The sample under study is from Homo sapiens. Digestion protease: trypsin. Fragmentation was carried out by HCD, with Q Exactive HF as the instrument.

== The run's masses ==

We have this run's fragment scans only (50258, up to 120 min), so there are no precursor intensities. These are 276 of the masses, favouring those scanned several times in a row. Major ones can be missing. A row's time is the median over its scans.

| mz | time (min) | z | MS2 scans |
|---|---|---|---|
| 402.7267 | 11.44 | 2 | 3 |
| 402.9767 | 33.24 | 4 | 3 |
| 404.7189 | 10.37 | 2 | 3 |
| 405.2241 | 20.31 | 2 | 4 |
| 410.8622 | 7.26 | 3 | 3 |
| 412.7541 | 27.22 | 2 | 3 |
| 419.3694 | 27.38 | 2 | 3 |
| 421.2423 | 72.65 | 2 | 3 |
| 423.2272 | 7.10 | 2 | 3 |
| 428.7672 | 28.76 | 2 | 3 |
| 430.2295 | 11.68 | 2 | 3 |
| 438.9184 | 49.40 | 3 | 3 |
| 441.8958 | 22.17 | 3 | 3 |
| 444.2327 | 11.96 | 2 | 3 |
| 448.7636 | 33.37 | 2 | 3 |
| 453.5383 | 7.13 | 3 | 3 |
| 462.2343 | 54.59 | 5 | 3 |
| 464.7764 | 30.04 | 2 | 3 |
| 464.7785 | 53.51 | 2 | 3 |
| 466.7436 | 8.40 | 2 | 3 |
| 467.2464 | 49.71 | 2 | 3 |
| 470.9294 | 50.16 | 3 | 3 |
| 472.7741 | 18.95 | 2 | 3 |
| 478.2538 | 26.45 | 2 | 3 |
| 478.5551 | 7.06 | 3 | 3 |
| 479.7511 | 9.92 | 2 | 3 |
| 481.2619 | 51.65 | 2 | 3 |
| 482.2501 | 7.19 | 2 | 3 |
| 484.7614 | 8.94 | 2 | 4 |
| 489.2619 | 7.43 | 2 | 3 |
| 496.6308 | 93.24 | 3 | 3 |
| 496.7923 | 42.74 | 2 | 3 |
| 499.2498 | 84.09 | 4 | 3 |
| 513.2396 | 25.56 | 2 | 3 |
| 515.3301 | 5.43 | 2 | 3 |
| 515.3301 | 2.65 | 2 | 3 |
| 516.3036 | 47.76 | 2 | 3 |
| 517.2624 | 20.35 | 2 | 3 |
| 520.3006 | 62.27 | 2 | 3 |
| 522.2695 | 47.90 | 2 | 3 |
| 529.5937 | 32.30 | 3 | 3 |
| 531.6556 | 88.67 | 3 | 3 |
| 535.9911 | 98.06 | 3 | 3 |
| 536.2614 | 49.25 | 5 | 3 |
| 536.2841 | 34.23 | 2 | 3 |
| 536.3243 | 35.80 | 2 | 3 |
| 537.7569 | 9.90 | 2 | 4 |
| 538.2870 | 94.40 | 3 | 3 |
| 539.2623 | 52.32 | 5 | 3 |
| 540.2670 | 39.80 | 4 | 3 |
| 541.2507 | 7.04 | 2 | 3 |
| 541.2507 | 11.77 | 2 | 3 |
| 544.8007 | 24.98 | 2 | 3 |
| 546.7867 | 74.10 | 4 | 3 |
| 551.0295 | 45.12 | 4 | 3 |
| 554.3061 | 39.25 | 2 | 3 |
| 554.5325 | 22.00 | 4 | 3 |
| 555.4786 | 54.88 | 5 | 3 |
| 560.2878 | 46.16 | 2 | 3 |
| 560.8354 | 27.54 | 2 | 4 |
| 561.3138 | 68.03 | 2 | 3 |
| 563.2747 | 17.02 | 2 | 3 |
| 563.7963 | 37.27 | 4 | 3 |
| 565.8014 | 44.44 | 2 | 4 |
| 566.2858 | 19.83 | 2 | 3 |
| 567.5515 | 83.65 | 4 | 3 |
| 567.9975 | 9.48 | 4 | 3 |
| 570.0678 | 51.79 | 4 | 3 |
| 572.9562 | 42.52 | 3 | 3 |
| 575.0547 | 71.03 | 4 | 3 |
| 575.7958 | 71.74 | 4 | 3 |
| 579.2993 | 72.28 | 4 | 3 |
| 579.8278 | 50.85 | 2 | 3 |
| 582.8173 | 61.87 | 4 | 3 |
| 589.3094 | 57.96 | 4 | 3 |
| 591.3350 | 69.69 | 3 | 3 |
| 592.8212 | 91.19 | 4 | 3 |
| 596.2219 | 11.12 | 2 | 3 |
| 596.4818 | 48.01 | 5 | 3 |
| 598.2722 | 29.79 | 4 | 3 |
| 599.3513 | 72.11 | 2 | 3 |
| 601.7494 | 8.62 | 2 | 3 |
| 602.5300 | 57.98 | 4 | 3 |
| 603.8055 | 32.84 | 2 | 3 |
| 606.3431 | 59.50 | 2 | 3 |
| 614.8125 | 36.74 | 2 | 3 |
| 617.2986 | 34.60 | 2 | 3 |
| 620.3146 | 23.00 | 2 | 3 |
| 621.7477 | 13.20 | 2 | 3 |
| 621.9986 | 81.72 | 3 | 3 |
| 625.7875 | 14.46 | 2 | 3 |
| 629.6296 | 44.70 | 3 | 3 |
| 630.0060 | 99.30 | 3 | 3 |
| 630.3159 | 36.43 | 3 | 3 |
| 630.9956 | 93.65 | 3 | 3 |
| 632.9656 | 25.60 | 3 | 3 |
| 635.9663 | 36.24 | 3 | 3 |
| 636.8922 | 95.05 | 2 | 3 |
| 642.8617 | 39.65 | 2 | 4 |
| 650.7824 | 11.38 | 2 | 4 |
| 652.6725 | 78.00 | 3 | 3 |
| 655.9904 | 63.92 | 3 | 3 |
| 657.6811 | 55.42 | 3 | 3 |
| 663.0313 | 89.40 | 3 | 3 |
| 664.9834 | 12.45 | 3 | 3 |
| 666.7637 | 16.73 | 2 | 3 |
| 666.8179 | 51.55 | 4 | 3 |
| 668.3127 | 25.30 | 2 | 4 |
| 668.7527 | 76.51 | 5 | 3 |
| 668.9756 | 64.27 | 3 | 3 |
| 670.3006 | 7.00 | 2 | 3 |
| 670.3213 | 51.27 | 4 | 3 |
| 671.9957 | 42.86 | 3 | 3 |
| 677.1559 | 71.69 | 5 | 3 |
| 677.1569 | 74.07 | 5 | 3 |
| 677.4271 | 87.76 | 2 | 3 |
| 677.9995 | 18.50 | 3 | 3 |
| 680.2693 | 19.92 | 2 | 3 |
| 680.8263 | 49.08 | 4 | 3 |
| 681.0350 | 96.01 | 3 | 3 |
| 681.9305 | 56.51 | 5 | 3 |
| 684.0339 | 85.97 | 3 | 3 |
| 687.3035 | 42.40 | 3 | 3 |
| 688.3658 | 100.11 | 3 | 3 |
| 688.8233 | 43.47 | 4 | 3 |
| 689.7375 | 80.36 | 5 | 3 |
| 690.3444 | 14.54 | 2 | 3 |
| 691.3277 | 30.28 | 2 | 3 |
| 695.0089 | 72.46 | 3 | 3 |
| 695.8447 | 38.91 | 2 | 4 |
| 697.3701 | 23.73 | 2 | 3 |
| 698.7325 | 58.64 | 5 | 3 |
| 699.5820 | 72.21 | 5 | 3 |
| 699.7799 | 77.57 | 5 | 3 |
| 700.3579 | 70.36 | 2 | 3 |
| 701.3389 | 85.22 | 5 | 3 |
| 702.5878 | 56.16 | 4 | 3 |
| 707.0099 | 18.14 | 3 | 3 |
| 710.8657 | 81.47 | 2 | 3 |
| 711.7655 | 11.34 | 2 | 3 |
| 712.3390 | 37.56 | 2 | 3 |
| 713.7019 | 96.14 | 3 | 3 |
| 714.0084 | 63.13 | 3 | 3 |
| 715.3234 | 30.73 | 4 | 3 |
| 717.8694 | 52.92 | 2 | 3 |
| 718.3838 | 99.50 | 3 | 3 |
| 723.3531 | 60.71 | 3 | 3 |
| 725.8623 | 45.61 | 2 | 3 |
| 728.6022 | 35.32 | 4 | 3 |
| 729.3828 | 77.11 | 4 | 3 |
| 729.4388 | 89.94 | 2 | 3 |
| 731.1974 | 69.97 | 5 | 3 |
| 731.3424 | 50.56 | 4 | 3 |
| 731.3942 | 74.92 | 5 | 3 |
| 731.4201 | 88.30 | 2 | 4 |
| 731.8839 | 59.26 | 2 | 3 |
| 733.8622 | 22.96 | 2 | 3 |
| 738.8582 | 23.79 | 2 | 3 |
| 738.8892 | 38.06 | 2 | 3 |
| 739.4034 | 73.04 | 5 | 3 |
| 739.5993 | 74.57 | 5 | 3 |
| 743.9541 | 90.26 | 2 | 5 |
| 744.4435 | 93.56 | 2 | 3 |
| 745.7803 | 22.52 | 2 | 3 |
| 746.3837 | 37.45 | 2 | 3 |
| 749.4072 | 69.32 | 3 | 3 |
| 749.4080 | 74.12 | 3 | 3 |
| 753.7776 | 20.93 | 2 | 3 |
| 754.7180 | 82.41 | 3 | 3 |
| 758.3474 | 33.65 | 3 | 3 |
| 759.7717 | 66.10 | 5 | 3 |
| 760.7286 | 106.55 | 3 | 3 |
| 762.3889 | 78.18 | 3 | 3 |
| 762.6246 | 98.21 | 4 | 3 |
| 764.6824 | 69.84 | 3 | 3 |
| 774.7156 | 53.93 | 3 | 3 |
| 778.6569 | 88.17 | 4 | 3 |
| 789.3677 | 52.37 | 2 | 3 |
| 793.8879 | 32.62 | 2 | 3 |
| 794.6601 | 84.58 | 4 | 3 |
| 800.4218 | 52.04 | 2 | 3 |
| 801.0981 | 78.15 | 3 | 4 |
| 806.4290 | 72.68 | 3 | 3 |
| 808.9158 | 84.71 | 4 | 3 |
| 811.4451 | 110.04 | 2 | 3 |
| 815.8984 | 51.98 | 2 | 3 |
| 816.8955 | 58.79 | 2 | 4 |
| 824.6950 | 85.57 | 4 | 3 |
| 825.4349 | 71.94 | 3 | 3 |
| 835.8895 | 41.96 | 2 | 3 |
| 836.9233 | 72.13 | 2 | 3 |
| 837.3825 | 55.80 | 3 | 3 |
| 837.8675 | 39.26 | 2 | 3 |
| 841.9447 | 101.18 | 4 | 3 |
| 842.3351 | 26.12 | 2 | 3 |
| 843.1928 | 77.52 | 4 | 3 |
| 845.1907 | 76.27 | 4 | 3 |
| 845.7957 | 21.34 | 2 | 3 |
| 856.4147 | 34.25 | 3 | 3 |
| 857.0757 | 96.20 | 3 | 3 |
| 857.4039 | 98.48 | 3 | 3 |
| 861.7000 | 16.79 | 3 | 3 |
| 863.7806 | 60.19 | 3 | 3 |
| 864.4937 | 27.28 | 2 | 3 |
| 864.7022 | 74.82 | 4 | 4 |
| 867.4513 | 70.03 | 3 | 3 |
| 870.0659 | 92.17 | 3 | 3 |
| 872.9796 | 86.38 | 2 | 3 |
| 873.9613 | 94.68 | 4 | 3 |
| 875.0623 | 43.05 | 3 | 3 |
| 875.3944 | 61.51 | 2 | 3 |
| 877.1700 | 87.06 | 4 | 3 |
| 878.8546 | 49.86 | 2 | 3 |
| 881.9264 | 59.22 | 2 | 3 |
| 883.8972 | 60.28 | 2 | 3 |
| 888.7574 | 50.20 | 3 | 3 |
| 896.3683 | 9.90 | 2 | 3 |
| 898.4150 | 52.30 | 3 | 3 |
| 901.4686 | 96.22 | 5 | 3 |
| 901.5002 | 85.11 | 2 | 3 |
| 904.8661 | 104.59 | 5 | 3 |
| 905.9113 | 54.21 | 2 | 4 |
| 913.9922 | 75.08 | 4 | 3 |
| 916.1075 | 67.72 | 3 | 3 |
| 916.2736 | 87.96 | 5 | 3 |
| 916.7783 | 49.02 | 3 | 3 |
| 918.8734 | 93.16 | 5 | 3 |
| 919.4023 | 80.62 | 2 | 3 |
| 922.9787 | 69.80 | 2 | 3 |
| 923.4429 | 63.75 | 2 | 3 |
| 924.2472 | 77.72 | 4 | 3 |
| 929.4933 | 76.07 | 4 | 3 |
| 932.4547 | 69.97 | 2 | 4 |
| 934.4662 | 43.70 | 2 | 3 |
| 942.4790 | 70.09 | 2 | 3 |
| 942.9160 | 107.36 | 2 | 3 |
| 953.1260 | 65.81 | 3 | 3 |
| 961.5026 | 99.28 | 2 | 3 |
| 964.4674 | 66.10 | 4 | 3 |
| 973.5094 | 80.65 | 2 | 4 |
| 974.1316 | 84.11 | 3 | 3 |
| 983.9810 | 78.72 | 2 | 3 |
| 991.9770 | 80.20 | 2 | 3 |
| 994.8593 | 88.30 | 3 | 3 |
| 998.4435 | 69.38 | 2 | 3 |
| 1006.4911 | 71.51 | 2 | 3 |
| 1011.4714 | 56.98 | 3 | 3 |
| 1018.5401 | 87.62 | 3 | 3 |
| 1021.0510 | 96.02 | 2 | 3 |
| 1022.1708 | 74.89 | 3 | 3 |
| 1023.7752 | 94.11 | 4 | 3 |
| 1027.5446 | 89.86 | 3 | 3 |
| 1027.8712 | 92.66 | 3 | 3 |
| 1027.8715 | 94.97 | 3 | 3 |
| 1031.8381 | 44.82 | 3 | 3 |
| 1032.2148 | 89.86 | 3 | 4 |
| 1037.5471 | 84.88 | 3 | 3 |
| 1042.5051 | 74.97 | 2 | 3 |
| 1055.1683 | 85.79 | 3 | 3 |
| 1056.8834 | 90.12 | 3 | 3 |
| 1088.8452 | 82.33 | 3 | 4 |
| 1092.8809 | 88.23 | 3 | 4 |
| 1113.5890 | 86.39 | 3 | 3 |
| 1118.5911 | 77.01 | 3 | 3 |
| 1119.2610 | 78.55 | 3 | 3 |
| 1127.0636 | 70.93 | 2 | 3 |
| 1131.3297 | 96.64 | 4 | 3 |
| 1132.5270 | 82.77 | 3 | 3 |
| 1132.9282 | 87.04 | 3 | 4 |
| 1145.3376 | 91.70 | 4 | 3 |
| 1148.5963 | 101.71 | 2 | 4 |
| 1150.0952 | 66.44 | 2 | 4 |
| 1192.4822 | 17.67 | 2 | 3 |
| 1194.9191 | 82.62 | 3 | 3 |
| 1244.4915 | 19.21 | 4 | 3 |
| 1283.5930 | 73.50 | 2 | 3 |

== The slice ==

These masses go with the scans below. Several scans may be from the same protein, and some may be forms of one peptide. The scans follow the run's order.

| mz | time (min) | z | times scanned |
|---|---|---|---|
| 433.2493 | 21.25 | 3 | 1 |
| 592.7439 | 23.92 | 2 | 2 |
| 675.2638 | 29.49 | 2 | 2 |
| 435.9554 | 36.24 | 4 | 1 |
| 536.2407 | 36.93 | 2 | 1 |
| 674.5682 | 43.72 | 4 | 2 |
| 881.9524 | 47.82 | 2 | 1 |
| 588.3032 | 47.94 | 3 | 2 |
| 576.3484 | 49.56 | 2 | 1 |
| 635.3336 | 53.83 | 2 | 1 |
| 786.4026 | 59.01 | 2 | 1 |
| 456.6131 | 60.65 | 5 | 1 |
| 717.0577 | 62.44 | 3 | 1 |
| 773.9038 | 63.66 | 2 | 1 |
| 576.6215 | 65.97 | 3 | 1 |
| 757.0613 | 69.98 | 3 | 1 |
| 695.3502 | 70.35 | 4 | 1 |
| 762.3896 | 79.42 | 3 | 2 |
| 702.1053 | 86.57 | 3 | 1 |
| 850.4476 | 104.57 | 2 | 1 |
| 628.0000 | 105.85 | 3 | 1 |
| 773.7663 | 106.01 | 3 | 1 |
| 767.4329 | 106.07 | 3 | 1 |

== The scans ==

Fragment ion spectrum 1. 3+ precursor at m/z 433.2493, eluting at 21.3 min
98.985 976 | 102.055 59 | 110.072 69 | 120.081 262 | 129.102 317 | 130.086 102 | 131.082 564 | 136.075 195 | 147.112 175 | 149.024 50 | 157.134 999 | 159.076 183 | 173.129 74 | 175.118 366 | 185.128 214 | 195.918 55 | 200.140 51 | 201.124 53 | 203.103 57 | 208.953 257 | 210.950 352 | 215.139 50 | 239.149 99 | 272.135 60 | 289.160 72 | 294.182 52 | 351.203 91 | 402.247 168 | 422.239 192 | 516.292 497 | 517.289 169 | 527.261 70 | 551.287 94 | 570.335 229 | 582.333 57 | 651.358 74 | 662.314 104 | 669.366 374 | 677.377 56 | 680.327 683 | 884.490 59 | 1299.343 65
Interpretation: SAVRPASLNLNR
Chance of being right: 99%
What each peak is: y(1)+ = 175.12; y(2)+ = 289.16; y(3)+ = 402.25; y(4)+ = 516.29; y(8)+ = 884.49; y(10)++ = 570.34; b(2)+ = 159.08; b(6)+ = 582.33; b(7)+ = 669.37; y(2)-NH3+ = 272.14; b(7)-H2O+ = 651.36; a(2)+ = 131.08

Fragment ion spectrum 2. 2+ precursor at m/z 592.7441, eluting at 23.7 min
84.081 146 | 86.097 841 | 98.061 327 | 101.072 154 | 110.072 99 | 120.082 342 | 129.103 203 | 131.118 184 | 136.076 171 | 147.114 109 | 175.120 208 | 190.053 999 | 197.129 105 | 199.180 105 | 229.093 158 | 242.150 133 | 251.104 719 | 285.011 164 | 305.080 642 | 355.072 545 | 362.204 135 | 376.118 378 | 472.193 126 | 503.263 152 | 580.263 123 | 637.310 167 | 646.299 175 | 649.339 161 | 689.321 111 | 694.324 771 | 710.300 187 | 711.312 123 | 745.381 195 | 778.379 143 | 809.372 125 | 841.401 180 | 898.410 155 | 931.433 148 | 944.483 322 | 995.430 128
Interpretation: [+42.0106]-M[+15.9949]DAVDATM[+15.9949]EK
Chance of being right: 99%
What each peak is: y(1)+ = 147.11; y(6)+ = 710.30; y(7)+ = 809.37; y(9)+ = 995.43; b(1)+ = 190.05; b(2)+ = 305.08; b(3)+ = 376.12; y(1)-H2O+ = 129.10; y(9)-CH4SO+ = 931.43; Imm-K-NH3 = 84.08

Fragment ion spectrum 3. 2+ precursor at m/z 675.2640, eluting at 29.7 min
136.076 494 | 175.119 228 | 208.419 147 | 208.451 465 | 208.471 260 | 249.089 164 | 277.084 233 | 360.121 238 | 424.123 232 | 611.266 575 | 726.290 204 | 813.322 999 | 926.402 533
Interpretation: M[+15.9949]EM[+15.9949]ISDFC[+57.0215]ER
Chance of being right: 99%
What each peak is: y(1)+ = 175.12; y(4)+ = 611.27; y(5)+ = 726.29; y(6)+ = 813.32; y(7)+ = 926.40; b(2)+ = 277.08; b(3)+ = 424.12; b(3)-CH4SO+ = 360.12; a(2)+ = 249.09

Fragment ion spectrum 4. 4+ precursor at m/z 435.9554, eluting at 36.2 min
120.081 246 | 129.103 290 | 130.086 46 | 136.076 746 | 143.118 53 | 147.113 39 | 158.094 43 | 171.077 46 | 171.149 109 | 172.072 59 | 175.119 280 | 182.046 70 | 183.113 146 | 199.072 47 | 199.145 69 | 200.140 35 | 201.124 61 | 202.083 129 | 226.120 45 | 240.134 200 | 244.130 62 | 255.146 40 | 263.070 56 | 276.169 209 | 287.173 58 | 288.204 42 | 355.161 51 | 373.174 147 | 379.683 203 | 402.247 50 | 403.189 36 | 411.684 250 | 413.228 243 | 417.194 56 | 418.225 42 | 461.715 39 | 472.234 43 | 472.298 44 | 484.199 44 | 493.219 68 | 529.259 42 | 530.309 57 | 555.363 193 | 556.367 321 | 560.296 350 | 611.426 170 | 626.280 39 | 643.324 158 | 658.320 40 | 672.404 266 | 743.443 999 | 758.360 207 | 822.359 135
Interpretation: DKEVGNLYDM[+15.9949]FHTR
Chance of being right: 99%
What each peak is: y(1)+ = 175.12; y(2)+ = 276.17; y(3)+ = 413.23; y(4)+ = 560.30; y(6)+ = 822.36; y(6)++ = 411.68; y(7)++ = 493.22; b(2)+ = 244.13; b(3)+ = 373.17; b(5)+ = 529.26; y(1)-NH3+ = 158.09; y(6)-CH4SO+ = 758.36; y(6)-CH4SO++ = 379.68; b(2)-H2O+ = 226.12; b(3)-H2O+ = 355.16; b(6)-NH3+ = 626.28; int(GN) = 172.07; int(DM[+15.9949]) = 263.07; Imm-F = 120.08; Imm-Y = 136.08

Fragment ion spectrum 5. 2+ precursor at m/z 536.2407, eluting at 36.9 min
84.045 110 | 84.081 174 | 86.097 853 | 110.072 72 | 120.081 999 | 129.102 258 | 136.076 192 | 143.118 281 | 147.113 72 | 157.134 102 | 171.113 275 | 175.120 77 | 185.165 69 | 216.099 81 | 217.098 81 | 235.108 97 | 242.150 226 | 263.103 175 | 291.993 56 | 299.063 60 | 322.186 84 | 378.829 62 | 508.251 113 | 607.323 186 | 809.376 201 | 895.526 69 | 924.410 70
Interpretation: FDSDVGEFR
Chance of being right: 99%
What each peak is: y(1)+ = 175.12; y(2)+ = 322.19; y(4)+ = 508.25; y(5)+ = 607.32; y(7)+ = 809.38; y(8)+ = 924.41; b(2)+ = 263.10; a(2)+ = 235.11; Imm-E-H2O = 84.05; Imm-F = 120.08

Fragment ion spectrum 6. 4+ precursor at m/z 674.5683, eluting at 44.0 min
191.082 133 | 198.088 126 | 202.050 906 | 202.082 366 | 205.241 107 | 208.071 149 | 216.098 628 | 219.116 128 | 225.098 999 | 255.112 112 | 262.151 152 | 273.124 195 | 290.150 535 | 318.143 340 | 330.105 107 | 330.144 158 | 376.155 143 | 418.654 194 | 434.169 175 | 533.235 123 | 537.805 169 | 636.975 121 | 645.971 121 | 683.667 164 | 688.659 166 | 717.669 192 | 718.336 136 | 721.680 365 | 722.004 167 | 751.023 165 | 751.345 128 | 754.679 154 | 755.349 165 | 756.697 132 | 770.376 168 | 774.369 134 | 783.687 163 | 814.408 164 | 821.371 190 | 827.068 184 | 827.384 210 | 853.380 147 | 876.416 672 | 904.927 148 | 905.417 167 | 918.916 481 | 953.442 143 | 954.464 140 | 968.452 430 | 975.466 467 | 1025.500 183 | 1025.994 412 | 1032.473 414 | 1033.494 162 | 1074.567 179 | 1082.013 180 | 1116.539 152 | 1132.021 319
Interpretation: unidentified

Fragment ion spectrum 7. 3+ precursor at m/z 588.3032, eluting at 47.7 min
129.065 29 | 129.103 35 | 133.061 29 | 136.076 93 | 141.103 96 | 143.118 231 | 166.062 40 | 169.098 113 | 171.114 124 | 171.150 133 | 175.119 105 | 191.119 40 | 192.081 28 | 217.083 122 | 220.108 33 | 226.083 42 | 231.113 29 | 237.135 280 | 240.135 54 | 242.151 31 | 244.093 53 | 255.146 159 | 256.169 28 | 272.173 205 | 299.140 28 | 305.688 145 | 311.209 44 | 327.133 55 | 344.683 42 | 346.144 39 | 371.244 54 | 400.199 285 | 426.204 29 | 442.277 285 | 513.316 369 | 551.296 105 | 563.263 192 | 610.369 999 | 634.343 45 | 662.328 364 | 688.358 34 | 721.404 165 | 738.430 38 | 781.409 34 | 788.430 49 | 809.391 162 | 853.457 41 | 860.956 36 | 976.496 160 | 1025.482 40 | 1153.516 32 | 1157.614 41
Interpretation: VHYYVFTDQPAAVPR
Chance of being right: 99%
What each peak is: y(1)+ = 175.12; y(2)+ = 272.17; y(3)+ = 371.24; y(4)+ = 442.28; y(5)+ = 513.32; y(6)+ = 610.37; y(6)++ = 305.69; y(7)+ = 738.43; y(8)+ = 853.46; y(10)++ = 551.30; b(2)+ = 237.14; b(3)+ = 400.20; b(4)+ = 563.26; b(5)+ = 662.33; b(6)+ = 809.39; b(8)+ = 1025.48; y(2)-NH3+ = 255.15; y(7)-NH3+ = 721.40; a(6)+ = 781.41; int(PA-CO) = 141.10; int(AV-CO) = 143.12; int(PA) = 169.10; int(AV) = 171.11; int(TD) = 217.08; int(PAA) = 240.14; int(AAV) = 242.15; int(DQ) = 244.09; int(YY-CO) = 299.14; int(YY) = 327.13; int(YYV) = 426.20; Imm-Y = 136.08

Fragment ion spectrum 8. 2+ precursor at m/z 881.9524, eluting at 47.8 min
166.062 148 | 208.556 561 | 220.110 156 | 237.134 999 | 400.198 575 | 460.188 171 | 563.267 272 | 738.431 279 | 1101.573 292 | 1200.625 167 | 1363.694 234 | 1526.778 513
Same neutral mass as scan 7, at another charge and at about the same time. Recurring here: scan 7's b(2)+, b(3)+, b(4)+ and y(7)+.
Interpretation: VHYYVFTDQPAAVPR
Chance of being right: 90%
What each peak is: y(7)+ = 738.43; y(10)+ = 1101.57; y(11)+ = 1200.63; y(12)+ = 1363.69; y(13)+ = 1526.78; b(2)+ = 237.13; b(3)+ = 400.20; b(4)+ = 563.27

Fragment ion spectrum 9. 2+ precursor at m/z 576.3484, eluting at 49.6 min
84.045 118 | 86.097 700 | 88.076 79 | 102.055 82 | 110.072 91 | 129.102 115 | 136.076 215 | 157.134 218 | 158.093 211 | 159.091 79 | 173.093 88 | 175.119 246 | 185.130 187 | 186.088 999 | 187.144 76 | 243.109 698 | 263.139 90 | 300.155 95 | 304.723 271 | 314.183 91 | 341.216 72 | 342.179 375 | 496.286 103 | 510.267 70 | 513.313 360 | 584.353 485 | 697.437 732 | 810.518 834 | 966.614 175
Interpretation: NAGVILAPLQR
Chance of being right: 99%
What each peak is: y(1)+ = 175.12; y(4)+ = 513.31; y(5)+ = 584.35; y(6)+ = 697.44; y(7)+ = 810.52; y(9)+ = 966.61; b(2)+ = 186.09; b(3)+ = 243.11; b(4)+ = 342.18; y(4)-NH3+ = 496.29; a(2)+ = 158.09; a(4)+ = 314.18; int(LA-CO) = 157.13; int(LA) = 185.13; int(AGVI) = 341.22; Imm-Q-NH3 = 84.05; Imm-L/I = 86.10

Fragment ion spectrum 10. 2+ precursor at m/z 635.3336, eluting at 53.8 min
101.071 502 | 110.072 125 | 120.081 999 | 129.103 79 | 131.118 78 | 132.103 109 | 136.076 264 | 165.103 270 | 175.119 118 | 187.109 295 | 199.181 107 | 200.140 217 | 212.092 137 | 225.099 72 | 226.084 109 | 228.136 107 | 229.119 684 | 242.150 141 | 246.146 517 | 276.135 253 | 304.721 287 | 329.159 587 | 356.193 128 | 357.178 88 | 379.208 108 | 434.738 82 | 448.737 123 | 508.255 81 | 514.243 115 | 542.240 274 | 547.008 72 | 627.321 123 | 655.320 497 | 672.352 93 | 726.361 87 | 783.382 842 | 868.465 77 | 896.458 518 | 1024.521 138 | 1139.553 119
Interpretation: FQEHLQLQNL
Chance of being right: 99%
What each peak is: y(1)+ = 132.10; y(2)+ = 246.15; b(2)+ = 276.14; b(4)+ = 542.24; b(5)+ = 655.32; b(6)+ = 783.38; b(7)+ = 896.46; b(7)++ = 448.74; b(8)+ = 1024.52; y(2)-H2O+ = 228.14; y(2)-NH3+ = 229.12; y(3)-H2O+ = 356.19; y(3)-NH3+ = 357.18; a(4)+ = 514.24; int(LQ) = 242.15; int(HLQ) = 379.21; int(QEHL) = 508.26; Imm-Q = 101.07; Imm-H = 110.07; Imm-F = 120.08

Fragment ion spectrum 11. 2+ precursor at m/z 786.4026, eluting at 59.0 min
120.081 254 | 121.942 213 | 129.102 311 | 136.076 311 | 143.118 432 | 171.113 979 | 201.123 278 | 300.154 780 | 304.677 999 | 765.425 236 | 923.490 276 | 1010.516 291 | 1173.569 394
Interpretation: AVEVYSSAFQTLEK
Chance of being right: 90%
What each peak is: y(6)+ = 765.43; y(8)+ = 923.49; y(9)+ = 1010.52; y(10)+ = 1173.57; b(2)+ = 171.11; b(3)+ = 300.15; y(1)-H2O+ = 129.10; a(2)+ = 143.12; Imm-F = 120.08; Imm-Y = 136.08

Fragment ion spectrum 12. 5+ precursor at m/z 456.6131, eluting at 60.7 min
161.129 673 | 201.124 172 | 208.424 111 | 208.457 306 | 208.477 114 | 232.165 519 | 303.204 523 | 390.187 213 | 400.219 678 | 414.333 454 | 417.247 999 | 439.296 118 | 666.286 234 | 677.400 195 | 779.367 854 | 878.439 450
Interpretation: VSYDLGSGMASVVSNQNHNDGK
Chance of being right: 60%
Not ruled out: anything else (40%)
What each peak is: b(8)+ = 779.37; y(6)-H2O+ = 666.29

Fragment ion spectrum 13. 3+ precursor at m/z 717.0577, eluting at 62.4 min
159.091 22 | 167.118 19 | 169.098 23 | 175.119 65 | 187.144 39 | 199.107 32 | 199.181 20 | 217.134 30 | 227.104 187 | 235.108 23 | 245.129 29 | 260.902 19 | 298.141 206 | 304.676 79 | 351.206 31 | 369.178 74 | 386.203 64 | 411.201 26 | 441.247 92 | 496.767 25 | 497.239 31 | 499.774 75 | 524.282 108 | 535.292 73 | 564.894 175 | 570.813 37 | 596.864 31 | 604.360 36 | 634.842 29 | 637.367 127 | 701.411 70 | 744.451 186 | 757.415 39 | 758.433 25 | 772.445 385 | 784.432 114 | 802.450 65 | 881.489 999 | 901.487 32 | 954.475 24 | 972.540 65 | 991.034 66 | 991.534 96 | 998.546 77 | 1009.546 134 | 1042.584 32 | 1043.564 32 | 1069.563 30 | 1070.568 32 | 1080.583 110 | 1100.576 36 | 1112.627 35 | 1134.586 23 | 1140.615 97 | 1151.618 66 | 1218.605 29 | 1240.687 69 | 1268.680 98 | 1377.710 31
Interpretation: QLLTGPRDGAAGQGPGRGLTAR
Chance of being right: 60%
Not ruled out: anything else (40%)
What each peak is: y(1)+ = 175.12; y(11)++ = 535.29; y(12)+ = 1140.62; y(12)++ = 570.81; y(14)+ = 1268.68; y(14)++ = 634.84; b(8)+ = 881.49; b(8)++ = 441.25; b(10)+ = 1009.55; b(11)+ = 1080.58; b(10)-H2O+ = 991.53; b(10)-NH3++ = 496.77

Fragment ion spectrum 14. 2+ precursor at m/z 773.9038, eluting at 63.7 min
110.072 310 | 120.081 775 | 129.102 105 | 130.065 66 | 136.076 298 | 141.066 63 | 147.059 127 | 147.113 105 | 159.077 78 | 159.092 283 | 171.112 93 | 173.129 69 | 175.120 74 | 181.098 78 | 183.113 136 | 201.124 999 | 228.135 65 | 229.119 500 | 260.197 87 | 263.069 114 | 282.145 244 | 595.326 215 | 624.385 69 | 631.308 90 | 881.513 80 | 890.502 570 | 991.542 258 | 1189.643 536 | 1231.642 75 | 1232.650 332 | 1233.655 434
Interpretation: DLEPTTPQEYILK
Chance of being right: 99%
What each peak is: y(1)+ = 147.11; y(2)+ = 260.20; y(7)+ = 890.50; y(8)+ = 991.54; y(10)+ = 1189.64; y(10)++ = 595.33; b(2)+ = 229.12; y(1)-H2O+ = 129.10; a(2)+ = 201.12; int(PQEYI) = 631.31; Imm-Y = 136.08

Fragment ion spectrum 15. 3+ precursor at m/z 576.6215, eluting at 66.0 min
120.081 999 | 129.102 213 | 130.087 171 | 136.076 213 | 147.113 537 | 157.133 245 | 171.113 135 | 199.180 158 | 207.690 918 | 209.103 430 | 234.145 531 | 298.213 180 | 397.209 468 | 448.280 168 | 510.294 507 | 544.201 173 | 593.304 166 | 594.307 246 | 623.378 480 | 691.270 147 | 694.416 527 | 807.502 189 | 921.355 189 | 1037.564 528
Interpretation: AHM[+15.9949]GMFTELAILYSK
Chance of being right: 50%
Not ruled out: AHMGM[+15.9949]FTELAILYSK (45%)
Positional isomers that this scan does not fully resolve.
What each peak is for the first candidate: y(1)+ = 147.11; y(2)+ = 234.15; y(3)+ = 397.21; y(4)+ = 510.29; y(5)+ = 623.38; y(6)+ = 694.42; y(7)+ = 807.50; b(2)+ = 209.10; b(5)+ = 544.20; b(6)+ = 691.27; b(8)+ = 921.36; y(1)-H2O+ = 129.10; y(1)-NH3+ = 130.09; int(LAI) = 298.21; Imm-F = 120.08; Imm-Y = 136.08

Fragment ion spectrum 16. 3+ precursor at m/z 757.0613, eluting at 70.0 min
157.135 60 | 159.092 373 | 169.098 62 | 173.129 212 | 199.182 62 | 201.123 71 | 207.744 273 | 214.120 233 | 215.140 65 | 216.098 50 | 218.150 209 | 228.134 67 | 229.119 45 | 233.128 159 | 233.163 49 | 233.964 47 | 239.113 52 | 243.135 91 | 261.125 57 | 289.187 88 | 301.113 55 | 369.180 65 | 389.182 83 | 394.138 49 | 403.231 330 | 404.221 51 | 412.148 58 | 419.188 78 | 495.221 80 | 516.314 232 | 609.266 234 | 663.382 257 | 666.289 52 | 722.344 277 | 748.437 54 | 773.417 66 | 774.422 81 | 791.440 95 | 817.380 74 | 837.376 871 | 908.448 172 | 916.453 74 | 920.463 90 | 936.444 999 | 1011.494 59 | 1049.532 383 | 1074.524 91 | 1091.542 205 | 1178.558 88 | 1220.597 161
Interpretation: unknown

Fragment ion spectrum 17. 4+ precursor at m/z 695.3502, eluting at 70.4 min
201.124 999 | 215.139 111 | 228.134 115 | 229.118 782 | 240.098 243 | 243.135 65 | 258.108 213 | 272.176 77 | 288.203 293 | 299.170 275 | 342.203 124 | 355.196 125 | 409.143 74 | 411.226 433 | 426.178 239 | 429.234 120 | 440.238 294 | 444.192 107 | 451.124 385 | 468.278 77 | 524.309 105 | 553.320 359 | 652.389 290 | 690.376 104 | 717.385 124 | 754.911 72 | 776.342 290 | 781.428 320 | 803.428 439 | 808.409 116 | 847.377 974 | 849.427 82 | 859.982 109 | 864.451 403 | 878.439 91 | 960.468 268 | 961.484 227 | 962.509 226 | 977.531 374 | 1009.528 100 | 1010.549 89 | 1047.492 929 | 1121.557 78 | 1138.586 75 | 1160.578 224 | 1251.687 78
Interpretation: EQWLNNM[+15.9949]QIPEKLEDLEVIQHR
Chance of being right: 99%
What each peak is: y(3)+ = 440.24; y(4)+ = 553.32; y(5)+ = 652.39; y(6)+ = 781.43; y(8)+ = 1009.53; y(9)+ = 1138.59; y(10)+ = 1251.69; y(11)++ = 690.38; y(12)++ = 754.91; y(13)++ = 803.43; y(14)++ = 859.98; b(2)+ = 258.11; b(3)+ = 444.19; y(9)-NH3+ = 1121.56; b(2)-H2O+ = 240.10; b(3)-H2O+ = 426.18; int(LEV) = 342.20; int(PEK) = 355.20; int(IPEK) = 468.28

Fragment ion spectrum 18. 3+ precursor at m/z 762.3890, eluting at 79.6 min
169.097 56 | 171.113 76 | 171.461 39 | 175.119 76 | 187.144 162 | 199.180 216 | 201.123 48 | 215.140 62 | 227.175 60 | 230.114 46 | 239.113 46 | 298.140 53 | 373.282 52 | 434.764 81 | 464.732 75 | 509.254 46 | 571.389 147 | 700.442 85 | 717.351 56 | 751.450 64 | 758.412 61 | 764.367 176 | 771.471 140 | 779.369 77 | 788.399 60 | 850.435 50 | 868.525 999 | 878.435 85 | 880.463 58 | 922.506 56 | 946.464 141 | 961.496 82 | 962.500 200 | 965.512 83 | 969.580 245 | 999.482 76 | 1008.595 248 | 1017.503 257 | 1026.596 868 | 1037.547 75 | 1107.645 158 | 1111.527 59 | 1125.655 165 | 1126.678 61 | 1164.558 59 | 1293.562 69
Interpretation: unidentified

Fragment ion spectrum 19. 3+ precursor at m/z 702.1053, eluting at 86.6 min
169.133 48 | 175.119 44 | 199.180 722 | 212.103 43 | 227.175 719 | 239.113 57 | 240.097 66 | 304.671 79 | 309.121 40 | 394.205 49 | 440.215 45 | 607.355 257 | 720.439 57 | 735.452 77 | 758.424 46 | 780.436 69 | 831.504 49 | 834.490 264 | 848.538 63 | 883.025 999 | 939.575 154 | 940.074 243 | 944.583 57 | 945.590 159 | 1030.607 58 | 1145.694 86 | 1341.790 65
Interpretation: ILILSLDTAGKTTILYKLK
Chance of being right: 60%
Not ruled out: anything else (40%)
What each peak is: y(16)++ = 883.03; y(17)++ = 939.58; b(2)+ = 227.18; a(2)+ = 199.18; y(17)++ M+1 = 940.07

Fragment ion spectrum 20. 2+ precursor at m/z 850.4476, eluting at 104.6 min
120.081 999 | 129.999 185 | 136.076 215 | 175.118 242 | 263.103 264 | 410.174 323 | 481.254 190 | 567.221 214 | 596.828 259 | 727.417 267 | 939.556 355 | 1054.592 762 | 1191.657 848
Interpretation: FDFVHDLVLYLYR
Chance of being right: 99%
What each peak is: y(1)+ = 175.12; y(5)+ = 727.42; y(7)+ = 939.56; y(8)+ = 1054.59; y(9)+ = 1191.66; b(2)+ = 263.10; b(3)+ = 410.17; Imm-F = 120.08; Imm-Y = 136.08

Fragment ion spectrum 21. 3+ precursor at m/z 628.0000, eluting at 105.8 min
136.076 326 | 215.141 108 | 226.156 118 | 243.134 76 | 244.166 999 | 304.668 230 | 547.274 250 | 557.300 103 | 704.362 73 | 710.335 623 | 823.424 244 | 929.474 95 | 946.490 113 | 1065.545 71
Interpretation: LTDNIFLEILYSTDPK
Chance of being right: 99%
What each peak is: y(2)+ = 244.17; y(5)+ = 547.27; y(6)+ = 710.34; y(7)+ = 823.42; y(9)+ = 1065.55; b(2)+ = 215.14; b(5)+ = 557.30; b(6)+ = 704.36; b(8)+ = 946.49; y(2)-H2O+ = 226.16; b(8)-NH3+ = 929.47; int(LE) = 243.13; Imm-Y = 136.08

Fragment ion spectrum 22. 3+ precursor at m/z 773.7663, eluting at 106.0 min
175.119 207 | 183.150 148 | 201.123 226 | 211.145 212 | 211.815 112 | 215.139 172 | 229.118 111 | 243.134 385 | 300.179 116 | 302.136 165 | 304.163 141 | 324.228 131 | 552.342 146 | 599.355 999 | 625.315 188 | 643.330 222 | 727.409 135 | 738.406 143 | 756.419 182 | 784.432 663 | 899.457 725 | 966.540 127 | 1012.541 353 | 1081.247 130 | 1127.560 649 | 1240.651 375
Interpretation: ELVTEALPLLLDLDGQPVVER
Chance of being right: 99%
What each peak is: y(1)+ = 175.12; y(2)+ = 304.16; y(5)+ = 599.36; y(5)++ = 300.18; y(6)+ = 727.41; y(7)+ = 784.43; y(8)+ = 899.46; y(9)+ = 1012.54; y(10)+ = 1127.56; y(11)+ = 1240.65; b(2)+ = 243.13; b(6)+ = 643.33; b(7)+ = 756.42; b(6)-H2O+ = 625.32; b(7)-H2O+ = 738.41; a(2)+ = 215.14; int(LP-CO) = 183.15; int(VT) = 201.12; int(LP) = 211.15; int(LD) = 229.12; int(TEA) = 302.14; int(LPL) = 324.23; int(PLLLD) = 552.34

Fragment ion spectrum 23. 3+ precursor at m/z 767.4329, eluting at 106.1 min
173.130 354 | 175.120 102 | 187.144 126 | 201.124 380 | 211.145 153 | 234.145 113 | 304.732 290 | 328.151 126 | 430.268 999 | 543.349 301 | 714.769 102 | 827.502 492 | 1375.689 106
Interpretation: SLPETIISM[+15.9949]ASLTLGNILPVSK
Chance of being right: 60%
Not ruled out: anything else (40%)
What each peak is: y(2)+ = 234.15; y(4)+ = 430.27; y(5)+ = 543.35; y(8)+ = 827.50; b(2)+ = 201.12; a(2)+ = 173.13; int(LP) = 211.15; int(PET) = 328.15

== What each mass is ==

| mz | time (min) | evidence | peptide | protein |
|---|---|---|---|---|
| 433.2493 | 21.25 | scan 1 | SAVRPASLNLNR | DOCK7 |
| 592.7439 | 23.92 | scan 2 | [+42.0106]-M[+15.9949]DAVDATM[+15.9949]EK | CAPS |
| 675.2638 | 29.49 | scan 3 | M[+15.9949]EM[+15.9949]ISDFC[+57.0215]ER | ABO |
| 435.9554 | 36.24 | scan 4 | DKEVGNLYDM[+15.9949]FHTR | SAMHD1 |
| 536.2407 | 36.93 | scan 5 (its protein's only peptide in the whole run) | FDSDVGEFR | HLA-DRB1 (or a close relative) (rests on one peptide) |
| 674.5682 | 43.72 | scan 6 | not assigned | - |
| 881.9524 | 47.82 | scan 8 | VHYYVFTDQPAAVPR | ABO |
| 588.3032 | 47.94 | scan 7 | VHYYVFTDQPAAVPR | ABO |
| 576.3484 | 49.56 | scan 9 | NAGVILAPLQR | NMNAT1 |
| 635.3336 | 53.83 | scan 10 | FQEHLQLQNL | CLTC |
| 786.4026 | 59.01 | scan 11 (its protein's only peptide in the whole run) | AVEVYSSAFQTLEK | CIBAR2 (rests on one peptide) |
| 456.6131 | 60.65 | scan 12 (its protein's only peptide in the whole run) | VSYDLGSGMASVVSNQNHNDGK (uncertain) | LAMA2, if the peptide is right (rests on one peptide) |
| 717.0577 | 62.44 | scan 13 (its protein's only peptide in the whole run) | QLLTGPRDGAAGQGPGRGLTAR (uncertain) | LINC02875, if the peptide is right (rests on one peptide) |
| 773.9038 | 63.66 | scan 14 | DLEPTTPQEYILK | IFT56 |
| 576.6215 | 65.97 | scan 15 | AHM[+15.9949]GMFTELAILYSK (site uncertain) | CLTC (or a close relative) |
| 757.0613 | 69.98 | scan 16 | not assigned | - |
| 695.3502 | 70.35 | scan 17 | EQWLNNM[+15.9949]QIPEKLEDLEVIQHR | SPTBN1 |
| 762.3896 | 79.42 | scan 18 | not assigned | - |
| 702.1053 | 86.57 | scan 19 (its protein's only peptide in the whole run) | ILILSLDTAGKTTILYKLK (uncertain) | ARL17A, if the peptide is right (rests on one peptide) |
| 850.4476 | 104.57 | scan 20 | FDFVHDLVLYLYR | CLTC |
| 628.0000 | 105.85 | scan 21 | LTDNIFLEILYSTDPK | SAMHD1 |
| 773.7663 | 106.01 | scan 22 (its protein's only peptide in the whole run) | ELVTEALPLLLDLDGQPVVER | LRRC46 (rests on one peptide) |
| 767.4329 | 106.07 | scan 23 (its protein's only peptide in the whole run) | SLPETIISM[+15.9949]ASLTLGNILPVSK (uncertain) | ADGRF1, if the peptide is right (rests on one peptide) |

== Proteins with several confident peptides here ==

- Scans 3, 7 and 8: 2 peptides of Histo-blood group ABO system transferase (ABO, P16442). These scans cover residues 147-161 and 189-198 of its 354 residues.
- Scans 4 and 21: 2 peptides of Deoxynucleoside triphosphate triphosphohydrolase SAMHD1 (SAMHD1, Q9Y3Z3). These scans cover residues 353-366 and 422-437 of its 626 residues.
- Scans 10, 15 and 20: 3 peptides of Clathrin heavy chain 1 (CLTC, Q00610). These scans cover residues 9-18, 781-793 and 1312-1326 of its 1675 residues. 1 of the peptides could also come from a close relative.